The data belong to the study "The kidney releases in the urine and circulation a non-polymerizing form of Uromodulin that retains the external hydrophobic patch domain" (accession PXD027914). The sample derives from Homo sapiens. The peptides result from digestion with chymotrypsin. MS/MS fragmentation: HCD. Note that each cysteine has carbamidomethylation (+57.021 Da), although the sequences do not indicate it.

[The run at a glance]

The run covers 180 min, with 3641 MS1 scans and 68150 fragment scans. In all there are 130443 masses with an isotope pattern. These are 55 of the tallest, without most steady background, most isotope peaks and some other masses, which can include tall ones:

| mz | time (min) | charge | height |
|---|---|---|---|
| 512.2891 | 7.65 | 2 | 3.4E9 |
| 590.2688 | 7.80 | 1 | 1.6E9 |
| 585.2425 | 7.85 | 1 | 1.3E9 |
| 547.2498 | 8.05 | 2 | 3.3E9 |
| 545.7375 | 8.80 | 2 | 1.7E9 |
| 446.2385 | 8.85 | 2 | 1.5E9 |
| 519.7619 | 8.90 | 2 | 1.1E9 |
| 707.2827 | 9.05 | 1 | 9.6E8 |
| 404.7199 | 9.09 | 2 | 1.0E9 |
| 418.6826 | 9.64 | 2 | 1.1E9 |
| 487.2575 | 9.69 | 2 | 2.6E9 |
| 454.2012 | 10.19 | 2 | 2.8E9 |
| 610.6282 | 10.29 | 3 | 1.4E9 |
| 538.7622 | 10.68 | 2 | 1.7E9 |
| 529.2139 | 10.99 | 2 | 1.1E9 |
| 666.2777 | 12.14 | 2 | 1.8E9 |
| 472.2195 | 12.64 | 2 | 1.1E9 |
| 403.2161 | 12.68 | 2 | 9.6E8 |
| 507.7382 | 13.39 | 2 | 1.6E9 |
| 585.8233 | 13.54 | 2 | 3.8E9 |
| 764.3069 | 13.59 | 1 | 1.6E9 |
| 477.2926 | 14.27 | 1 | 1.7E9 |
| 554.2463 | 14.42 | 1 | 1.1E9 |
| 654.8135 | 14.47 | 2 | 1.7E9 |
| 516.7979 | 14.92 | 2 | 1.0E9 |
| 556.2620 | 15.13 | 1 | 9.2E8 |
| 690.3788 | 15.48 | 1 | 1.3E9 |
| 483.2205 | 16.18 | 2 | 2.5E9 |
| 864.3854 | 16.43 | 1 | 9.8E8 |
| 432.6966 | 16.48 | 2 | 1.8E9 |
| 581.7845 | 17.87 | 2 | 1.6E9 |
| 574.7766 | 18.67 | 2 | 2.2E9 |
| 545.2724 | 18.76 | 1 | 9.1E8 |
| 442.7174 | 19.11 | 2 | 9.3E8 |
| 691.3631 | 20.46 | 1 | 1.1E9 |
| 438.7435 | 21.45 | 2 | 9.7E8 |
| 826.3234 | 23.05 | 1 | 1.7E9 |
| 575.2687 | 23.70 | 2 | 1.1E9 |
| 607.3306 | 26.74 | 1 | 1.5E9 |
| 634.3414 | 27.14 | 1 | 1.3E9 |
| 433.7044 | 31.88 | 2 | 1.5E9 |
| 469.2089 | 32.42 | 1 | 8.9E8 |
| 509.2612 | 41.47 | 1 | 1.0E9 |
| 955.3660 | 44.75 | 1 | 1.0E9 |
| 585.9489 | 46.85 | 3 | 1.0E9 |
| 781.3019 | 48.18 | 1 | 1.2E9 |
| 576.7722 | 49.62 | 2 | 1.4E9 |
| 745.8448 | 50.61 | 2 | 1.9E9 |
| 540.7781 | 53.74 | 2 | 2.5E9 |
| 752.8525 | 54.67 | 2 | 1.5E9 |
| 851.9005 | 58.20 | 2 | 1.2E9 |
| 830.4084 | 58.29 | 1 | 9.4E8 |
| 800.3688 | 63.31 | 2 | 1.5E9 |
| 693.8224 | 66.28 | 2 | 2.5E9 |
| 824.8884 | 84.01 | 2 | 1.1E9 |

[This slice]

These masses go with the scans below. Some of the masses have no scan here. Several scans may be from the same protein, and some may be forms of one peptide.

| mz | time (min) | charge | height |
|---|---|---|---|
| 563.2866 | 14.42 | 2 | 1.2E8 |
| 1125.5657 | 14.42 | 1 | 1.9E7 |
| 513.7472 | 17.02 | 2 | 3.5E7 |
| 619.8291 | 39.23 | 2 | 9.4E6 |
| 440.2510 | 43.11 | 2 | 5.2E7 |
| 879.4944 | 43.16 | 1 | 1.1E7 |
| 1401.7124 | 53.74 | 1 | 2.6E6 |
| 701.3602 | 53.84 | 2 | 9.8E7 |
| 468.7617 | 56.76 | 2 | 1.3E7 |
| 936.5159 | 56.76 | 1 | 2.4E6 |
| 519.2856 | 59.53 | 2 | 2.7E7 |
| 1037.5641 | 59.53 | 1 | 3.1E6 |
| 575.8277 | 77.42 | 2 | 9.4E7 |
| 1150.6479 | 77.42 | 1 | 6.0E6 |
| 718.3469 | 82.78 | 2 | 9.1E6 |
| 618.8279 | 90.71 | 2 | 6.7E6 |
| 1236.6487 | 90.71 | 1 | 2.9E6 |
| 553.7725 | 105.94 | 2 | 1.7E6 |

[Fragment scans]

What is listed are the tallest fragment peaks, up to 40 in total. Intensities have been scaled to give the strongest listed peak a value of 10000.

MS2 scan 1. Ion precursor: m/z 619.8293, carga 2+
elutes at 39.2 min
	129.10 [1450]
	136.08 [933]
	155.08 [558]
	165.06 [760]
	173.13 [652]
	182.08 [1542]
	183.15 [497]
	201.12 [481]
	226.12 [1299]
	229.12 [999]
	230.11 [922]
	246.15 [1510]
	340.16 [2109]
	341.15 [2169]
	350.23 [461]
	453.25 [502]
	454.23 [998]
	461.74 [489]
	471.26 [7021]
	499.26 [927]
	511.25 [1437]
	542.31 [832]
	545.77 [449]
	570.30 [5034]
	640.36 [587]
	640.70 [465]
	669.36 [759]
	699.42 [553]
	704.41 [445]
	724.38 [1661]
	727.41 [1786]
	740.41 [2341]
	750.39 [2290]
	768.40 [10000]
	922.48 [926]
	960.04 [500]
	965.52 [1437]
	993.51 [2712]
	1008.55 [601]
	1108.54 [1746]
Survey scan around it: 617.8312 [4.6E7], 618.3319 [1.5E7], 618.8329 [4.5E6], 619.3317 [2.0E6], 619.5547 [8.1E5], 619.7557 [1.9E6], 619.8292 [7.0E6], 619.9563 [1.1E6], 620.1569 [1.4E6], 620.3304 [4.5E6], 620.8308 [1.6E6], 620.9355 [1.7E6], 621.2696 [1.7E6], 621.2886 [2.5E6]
Proposed sequence: NRDLAPTPGANL (90%)
From: Lysosomal alpha-glucosidase (GAA, P10253)
Interpreted peaks: y2 (246.15); y5 (471.26); y7 (669.36); b4 (499.26); b5 (570.30); b7 (768.40); b9 (922.48); b9++ (461.74); b10 (993.51); y2-NH3 (229.12); y5-NH3 (454.23); b7-H2O (750.39); b11-NH3++ (545.77); a5 (542.31); a7 (740.41); a10 (965.52); internal-PG (155.08); internal-PGA (226.12); internal-PGAN (340.16)

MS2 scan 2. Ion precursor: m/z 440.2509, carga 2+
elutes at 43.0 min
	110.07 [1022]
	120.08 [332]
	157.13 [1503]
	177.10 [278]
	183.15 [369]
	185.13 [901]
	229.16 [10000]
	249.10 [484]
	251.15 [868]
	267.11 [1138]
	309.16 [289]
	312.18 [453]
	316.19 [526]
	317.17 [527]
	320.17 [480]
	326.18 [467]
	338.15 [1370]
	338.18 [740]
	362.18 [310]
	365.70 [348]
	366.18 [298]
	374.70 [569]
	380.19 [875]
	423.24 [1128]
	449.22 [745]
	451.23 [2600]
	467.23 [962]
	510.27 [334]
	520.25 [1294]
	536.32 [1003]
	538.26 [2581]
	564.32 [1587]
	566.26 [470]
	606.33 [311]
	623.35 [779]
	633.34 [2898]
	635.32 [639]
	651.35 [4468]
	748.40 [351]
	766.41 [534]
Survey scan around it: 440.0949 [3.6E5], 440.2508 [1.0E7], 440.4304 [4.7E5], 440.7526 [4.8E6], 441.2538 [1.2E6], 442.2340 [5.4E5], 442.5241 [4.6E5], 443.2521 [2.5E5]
Proposed sequence: LAEHLSPL (99%)
From: Lysosomal alpha-glucosidase (GAA, P10253)
Interpreted peaks: y2 (229.16); y3 (316.19); y7 (766.41); b2 (185.13); b4 (451.23); b5 (564.32); b6 (651.35); b6++ (326.18); b7 (748.40); b7++ (374.70); b6-H2O (633.34); b6-H2O++ (317.17); b7-H2O++ (365.70); a2 (157.13); a4 (423.24); a5 (536.32); a6 (623.35); internal-EH-H2O (249.10); internal-HL (251.15); internal-EH (267.11); internal-HLS-H2O (320.17); internal-AEH (338.15); internal-HLS (338.18); internal-EHL-H2O (362.18); internal-EHL (380.19); internal-EHLS (467.23); imm H (110.07)

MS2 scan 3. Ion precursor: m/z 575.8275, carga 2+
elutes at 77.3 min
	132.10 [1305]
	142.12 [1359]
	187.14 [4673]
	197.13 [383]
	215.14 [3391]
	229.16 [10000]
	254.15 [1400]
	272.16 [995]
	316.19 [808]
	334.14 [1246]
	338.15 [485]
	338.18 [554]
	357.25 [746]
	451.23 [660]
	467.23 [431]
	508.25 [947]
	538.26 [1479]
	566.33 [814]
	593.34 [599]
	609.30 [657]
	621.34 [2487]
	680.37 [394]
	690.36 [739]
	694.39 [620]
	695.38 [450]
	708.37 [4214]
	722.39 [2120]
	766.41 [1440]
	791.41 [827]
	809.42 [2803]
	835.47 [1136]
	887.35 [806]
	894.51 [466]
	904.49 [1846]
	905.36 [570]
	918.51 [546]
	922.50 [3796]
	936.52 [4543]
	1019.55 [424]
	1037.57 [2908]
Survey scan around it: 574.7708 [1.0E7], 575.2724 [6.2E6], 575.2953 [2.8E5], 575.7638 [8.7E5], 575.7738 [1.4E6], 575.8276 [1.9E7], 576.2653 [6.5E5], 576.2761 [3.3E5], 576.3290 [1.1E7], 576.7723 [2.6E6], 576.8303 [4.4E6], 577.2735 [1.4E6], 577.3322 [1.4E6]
Compared with scan 2, this peptide measures about 271.15 Da heavier. Shared peaks include that scan's y2, y3 and y7. Moved by the same mass: scan 2's b4 to 722.39 (b7 here), b5 to 835.47 (b8 here), b6 to 922.50 (b9 here), b7 to 1019.55 (b10 here).
Proposed sequence: ITGLAEHLSPL (99%)
From: Lysosomal alpha-glucosidase (GAA, P10253)
Interpreted peaks: y1 (132.10); y2 (229.16); y3 (316.19); y5 (566.33); y6 (695.38); y7 (766.41); y9 (936.52); y10 (1037.57); b2 (215.14); b3 (272.16); b7 (722.39); b8 (835.47); b9 (922.50); b10 (1019.55); y9-H2O (918.51); b2-H2O (197.13); b3-H2O (254.15); b9-H2O (904.49); a2 (187.14); a7 (694.39); a9 (894.51); internal-AEH (338.15); internal-HLS (338.18); internal-LAEH (451.23); internal-EHLS (467.23)

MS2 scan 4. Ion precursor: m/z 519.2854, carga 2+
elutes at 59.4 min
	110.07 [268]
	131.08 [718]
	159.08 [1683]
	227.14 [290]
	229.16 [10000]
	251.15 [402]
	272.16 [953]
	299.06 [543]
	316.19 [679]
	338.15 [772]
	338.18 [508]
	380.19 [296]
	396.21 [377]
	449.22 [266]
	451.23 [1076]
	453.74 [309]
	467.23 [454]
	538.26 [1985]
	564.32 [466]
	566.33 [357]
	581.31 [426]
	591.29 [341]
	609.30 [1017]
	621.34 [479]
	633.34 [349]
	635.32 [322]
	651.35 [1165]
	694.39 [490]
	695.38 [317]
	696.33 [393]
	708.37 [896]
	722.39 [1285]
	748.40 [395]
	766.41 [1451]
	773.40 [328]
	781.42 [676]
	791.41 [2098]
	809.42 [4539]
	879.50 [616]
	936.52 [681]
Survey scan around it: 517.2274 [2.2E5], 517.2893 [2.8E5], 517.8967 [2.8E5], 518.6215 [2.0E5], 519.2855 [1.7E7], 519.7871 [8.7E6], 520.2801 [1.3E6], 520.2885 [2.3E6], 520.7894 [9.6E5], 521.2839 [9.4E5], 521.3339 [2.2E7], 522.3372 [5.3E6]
Against scan 3, the neutral mass is about 113.08 Da lighter. The peaks in common include that scan's y2, y3, y5, y6, y7 and y9. Moved by the same mass: that scan's b3 to 159.08 (b2 here), b7 to 609.30 (b6 here), b8 to 722.39 (b7 here), b9 to 809.42 (b8 here).
Proposed sequence: TGLAEHLSPL (99%)
From: Lysosomal alpha-glucosidase (GAA, P10253)
Interpreted peaks: y2 (229.16); y3 (316.19); y5 (566.33); y6 (695.38); y7 (766.41); y8 (879.50); y9 (936.52); b2 (159.08); b3 (272.16); b6 (609.30); b7 (722.39); b8 (809.42); b9++ (453.74); y7-H2O (748.40); b6-H2O (591.29); b8-H2O (791.41); b8-H2O++ (396.21); a2 (131.08); a6 (581.31); a7 (694.39); a8 (781.42); internal-HL (251.15); internal-AEH (338.15); internal-HLS (338.18); internal-EHL (380.19); internal-LAEH (451.23); internal-EHLS (467.23); imm H (110.07)

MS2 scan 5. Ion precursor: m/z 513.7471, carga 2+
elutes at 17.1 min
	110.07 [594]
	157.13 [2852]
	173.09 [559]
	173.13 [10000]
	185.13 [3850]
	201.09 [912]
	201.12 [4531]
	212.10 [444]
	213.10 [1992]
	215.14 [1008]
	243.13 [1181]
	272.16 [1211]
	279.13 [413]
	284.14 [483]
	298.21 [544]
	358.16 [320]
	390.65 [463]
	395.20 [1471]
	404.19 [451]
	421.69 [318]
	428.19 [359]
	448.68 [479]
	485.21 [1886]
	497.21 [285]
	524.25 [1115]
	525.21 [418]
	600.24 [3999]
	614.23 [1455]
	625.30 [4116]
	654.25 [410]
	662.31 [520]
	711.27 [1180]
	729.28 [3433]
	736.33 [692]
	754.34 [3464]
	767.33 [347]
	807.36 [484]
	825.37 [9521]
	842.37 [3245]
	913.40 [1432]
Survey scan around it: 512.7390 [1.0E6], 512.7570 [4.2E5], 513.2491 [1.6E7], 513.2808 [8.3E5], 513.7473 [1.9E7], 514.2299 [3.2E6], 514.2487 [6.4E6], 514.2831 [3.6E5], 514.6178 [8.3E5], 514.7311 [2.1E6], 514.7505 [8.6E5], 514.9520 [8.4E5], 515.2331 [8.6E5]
Proposed sequence: LALEDGGSAHG (99%)
From: Lysosomal alpha-glucosidase (GAA, P10253)
Interpreted peaks: y2 (213.10); y3 (284.14); y5 (428.19); y6 (485.21); y7 (600.24); y8 (729.28); y9 (842.37); y9++ (421.69); y10 (913.40); b2 (185.13); b3 (298.21); y8-H2O (711.27); a2 (157.13); internal-LED (358.16); imm H (110.07)

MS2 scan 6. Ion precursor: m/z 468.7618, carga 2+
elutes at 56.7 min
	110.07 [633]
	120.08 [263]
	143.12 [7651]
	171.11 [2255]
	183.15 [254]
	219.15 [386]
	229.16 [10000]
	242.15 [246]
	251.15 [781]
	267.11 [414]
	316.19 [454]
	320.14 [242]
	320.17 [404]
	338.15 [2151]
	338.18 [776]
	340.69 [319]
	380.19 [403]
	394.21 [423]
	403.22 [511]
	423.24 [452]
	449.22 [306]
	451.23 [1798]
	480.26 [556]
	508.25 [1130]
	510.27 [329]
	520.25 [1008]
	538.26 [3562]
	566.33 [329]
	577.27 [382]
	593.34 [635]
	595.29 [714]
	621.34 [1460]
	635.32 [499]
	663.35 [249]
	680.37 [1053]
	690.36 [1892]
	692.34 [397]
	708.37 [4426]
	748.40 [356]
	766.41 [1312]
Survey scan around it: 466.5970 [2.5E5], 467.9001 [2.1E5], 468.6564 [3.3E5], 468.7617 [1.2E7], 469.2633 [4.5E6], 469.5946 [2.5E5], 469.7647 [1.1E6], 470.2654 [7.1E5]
Relative to scan 2, this peptide measures about 57.02 Da heavier. Recurring here: scan 2's y2, y3 and y7. Moved by the same mass, divided by the ion's charge: that scan's b2 to 242.15 (b3 here), b4 to 508.25 (b5 here), b5 to 621.34 (b6 here), b6 to 708.37 (b7 here), b7++ to 403.22 (b8++ here).
Proposed sequence: GLAEHLSPL (99%)
From: Lysosomal alpha-glucosidase (GAA, P10253)
Interpreted peaks: y2 (229.16); y3 (316.19); y5 (566.33); y7 (766.41); b2 (171.11); b3 (242.15); b5 (508.25); b6 (621.34); b7 (708.37); b8++ (403.22); y7-H2O (748.40); b7-H2O (690.36); b8-H2O++ (394.21); a2 (143.12); a5 (480.26); a6 (593.34); a7 (680.37); internal-HL (251.15); internal-EH (267.11); internal-AEH-H2O (320.14); internal-HLS-H2O (320.17); internal-AEH (338.15); internal-HLS (338.18); internal-EHL (380.19); internal-LAEH (451.23); imm H (110.07)

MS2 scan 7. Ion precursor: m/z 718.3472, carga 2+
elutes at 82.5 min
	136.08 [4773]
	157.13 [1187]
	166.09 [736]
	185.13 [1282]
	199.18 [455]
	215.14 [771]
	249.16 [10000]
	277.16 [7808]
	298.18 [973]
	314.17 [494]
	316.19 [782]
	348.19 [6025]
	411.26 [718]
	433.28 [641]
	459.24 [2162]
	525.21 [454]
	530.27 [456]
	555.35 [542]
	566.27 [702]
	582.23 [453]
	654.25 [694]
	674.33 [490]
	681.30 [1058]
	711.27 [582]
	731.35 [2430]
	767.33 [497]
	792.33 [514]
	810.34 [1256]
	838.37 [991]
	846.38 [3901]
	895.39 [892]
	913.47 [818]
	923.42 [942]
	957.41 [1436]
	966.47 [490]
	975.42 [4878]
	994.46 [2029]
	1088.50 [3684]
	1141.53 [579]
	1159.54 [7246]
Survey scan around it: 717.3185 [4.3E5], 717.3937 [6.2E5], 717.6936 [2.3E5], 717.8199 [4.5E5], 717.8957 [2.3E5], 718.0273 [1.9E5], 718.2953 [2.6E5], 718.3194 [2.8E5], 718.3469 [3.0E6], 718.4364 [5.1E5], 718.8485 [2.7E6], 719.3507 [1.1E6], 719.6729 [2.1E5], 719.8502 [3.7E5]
Proposed sequence: YLALEDGGSAHGVF (99%)
From: Lysosomal alpha-glucosidase (GAA, P10253)
Interpreted peaks: y1 (166.09); y4 (459.24); y5 (530.27); y7 (674.33); y8 (731.35); y9 (846.38); y10 (975.42); y11 (1088.50); y12 (1159.54); b2 (277.16); b3 (348.19); y10-H2O (957.41); y12-H2O (1141.53); a2 (249.16); internal-LA-CO (157.13); internal-LA (185.13); internal-ALE (314.17); imm Y (136.08)

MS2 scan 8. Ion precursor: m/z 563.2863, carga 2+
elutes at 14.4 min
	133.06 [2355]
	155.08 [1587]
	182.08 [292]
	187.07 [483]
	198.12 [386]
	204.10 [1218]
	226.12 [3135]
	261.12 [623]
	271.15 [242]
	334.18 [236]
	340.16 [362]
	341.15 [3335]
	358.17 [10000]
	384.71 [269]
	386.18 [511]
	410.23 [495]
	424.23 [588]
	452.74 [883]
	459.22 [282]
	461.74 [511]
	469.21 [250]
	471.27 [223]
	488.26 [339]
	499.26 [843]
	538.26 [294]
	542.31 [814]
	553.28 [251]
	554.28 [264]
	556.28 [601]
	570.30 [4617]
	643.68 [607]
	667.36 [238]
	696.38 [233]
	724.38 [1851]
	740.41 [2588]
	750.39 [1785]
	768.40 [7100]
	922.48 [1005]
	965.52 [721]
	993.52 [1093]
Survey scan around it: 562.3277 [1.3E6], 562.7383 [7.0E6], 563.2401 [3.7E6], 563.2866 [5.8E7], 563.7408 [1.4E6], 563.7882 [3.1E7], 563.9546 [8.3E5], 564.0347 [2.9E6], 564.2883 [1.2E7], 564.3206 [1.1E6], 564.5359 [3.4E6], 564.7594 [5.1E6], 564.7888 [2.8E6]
Against scan 1, this peptide measures about 113.09 Da lighter. The peaks in common include that scan's b4, b5, b7, b9, b9++ and b10. Moved by the same mass: scan 1's y2 to 133.06 (y1 here), y5 to 358.17 (y4 here), y7 to 556.28 (y6 here).
Proposed sequence: NRDLAPTPGAN (99%)
From: Lysosomal alpha-glucosidase (GAA, P10253)
Interpreted peaks: y1 (133.06); y2 (204.10); y3 (261.12); y4 (358.17); y5 (459.22); y6 (556.28); b2 (271.15); b3 (386.18); b4 (499.26); b5 (570.30); b6 (667.36); b6++ (334.18); b7 (768.40); b7++ (384.71); b9 (922.48); b9++ (461.74); b10 (993.52); y2-NH3 (187.07); y4-H2O (340.16); y4-NH3 (341.15); y6-H2O (538.26); b5-NH3 (553.28); b7-H2O (750.39); b8-H2O++ (424.23); b9-H2O++ (452.74); b10-H2O++ (488.26); a4 (471.27); a5 (542.31); a7 (740.41); a10 (965.52); precursor-H2O++ (554.28); internal-PG (155.08); internal-PGA (226.12)

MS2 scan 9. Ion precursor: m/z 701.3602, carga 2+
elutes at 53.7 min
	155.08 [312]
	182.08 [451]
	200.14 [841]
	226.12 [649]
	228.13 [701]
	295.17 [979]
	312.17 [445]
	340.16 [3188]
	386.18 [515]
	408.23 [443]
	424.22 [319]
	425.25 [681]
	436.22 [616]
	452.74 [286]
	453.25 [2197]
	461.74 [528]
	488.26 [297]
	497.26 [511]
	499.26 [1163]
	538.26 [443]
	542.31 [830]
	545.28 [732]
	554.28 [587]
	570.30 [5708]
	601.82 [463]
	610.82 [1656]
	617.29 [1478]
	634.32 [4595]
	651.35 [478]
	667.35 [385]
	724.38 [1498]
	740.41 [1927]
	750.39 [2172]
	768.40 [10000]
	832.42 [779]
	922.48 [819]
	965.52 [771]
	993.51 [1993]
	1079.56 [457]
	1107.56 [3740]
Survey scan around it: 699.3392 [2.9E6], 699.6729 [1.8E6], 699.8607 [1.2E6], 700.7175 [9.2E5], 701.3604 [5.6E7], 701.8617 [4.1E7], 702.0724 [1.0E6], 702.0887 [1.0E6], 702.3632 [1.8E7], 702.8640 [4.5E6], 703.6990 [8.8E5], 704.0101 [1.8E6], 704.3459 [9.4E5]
Against scan 1, the neutral mass is about 163.06 Da heavier. Shared peaks include that scan's b4, b5, b7, b9, b9++ and b10. Shifted by that mass: that scan's y5 to 634.32 (y6 here), y7 to 832.42 (y8 here).
Proposed sequence: NRDLAPTPGANLY (99%)
From: Lysosomal alpha-glucosidase (GAA, P10253)
Interpreted peaks: y1 (182.08); y2 (295.17); y6 (634.32); y8 (832.42); b3 (386.18); b4 (499.26); b5 (570.30); b6 (667.35); b7 (768.40); b9 (922.48); b9++ (461.74); b10 (993.51); b10++ (497.26); b11 (1107.56); b11++ (554.28); b12++ (610.82); y6-NH3 (617.29); b7-H2O (750.39); b8-H2O++ (424.22); b9-H2O++ (452.74); b10-H2O++ (488.26); b11-H2O++ (545.28); b12-H2O++ (601.82); a5 (542.31); a7 (740.41); a10 (965.52); a11 (1079.56); internal-PG (155.08); internal-NL-CO (200.14); internal-PGA (226.12); internal-NL (228.13); internal-PGAN (340.16); internal-PGANL (453.25); internal-PTPGAN (538.26)

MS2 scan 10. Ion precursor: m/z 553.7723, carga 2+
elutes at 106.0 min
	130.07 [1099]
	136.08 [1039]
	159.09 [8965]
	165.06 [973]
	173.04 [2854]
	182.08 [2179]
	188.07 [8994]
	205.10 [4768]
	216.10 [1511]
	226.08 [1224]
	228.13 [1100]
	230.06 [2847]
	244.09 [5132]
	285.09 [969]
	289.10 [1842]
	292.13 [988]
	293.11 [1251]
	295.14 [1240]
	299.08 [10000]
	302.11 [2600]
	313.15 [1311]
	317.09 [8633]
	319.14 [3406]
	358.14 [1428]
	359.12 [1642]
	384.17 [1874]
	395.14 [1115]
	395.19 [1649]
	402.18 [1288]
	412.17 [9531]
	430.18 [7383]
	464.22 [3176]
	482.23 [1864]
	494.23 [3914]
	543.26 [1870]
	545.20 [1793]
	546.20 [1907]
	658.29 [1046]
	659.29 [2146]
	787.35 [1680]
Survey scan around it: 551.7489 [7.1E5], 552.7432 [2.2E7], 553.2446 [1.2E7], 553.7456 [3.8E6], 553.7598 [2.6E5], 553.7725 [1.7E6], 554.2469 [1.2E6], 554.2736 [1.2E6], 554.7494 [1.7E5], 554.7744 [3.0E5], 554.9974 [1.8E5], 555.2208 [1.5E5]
Proposed sequence: [Gln->pyro-Glu]-QLSTSLPSQY (60%)
From: Lysosomal alpha-glucosidase (GAA, P10253), if the peptide is right
Interpreted peaks: y1 (182.08); y4 (494.23); y2-H2O (292.13); y2-NH3 (293.11); b4-H2O (395.19); b5-H2O (482.23); imm Y (136.08)

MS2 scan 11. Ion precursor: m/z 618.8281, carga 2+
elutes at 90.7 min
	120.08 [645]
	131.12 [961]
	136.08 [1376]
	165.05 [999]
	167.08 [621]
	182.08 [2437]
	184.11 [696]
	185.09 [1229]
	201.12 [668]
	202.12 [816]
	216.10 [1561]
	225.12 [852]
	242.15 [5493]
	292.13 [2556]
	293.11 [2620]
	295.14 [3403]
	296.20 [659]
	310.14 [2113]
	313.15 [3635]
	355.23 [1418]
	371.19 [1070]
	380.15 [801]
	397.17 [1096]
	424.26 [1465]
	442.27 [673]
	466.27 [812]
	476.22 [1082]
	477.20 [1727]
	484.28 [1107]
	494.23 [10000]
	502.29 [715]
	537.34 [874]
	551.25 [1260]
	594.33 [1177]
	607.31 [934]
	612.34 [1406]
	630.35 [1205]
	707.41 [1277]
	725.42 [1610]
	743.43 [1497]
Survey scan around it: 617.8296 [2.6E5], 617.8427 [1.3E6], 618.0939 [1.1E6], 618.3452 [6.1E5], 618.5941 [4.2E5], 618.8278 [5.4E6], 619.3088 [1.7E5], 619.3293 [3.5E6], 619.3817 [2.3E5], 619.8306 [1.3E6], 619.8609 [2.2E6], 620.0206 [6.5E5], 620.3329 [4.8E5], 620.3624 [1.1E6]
Proposed sequence: LQLSTSLPSQY (99%)
From: Lysosomal alpha-glucosidase (GAA, P10253)
Interpreted peaks: y1 (182.08); y2 (310.14); y3 (397.17); y4 (494.23); y5 (607.31); b2 (242.15); b3 (355.23); b4 (442.27); b6 (630.35); b7 (743.43); y2-H2O (292.13); y2-NH3 (293.11); y3-NH3 (380.15); y4-H2O (476.22); y4-NH3 (477.20); b2-NH3 (225.12); b4-H2O (424.26); b6-H2O (612.34); b7-H2O (725.42); internal-PS-H2O (167.08); internal-PS (185.09); internal-LS (201.12); internal-SQ (216.10); internal-PSQ-H2O (295.14); internal-PSQ (313.15); imm Y (136.08)

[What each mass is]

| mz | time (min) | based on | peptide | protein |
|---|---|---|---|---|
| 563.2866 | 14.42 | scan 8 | NRDLAPTPGAN | GAA |
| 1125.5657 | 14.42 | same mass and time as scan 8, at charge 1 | NRDLAPTPGAN | GAA |
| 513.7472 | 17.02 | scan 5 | LALEDGGSAHG | GAA |
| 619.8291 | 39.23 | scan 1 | NRDLAPTPGANL | GAA |
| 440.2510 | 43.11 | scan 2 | LAEHLSPL | GAA |
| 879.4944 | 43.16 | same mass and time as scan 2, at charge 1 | LAEHLSPL | GAA |
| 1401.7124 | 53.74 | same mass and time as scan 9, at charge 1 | NRDLAPTPGANLY | GAA |
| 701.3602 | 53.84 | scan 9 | NRDLAPTPGANLY | GAA |
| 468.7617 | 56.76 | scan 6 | GLAEHLSPL | GAA |
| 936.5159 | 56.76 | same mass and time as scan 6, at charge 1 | GLAEHLSPL | GAA |
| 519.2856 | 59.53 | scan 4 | TGLAEHLSPL | GAA |
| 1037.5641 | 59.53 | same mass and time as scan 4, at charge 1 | TGLAEHLSPL | GAA |
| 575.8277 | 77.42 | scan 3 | ITGLAEHLSPL | GAA |
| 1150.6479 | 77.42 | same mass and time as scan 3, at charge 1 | ITGLAEHLSPL | GAA |
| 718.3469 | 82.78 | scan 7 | YLALEDGGSAHGVF | GAA |
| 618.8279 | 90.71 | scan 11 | LQLSTSLPSQY | GAA |
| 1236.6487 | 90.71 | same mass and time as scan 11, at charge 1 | LQLSTSLPSQY | GAA |
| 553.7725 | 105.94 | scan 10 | [Gln->pyro-Glu]-QLSTSLPSQY (uncertain) | GAA, if the peptide is right |

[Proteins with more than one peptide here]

- Scans 1, 2, 3, 4, 5, 6, 7, 8, 9 and 11: 10 peptides of Lysosomal alpha-glucosidase (GAA, P10253). These scans cover residues 246-267, 280-292 and 298-311 of its 952 residues. Scan 10 may belong here too.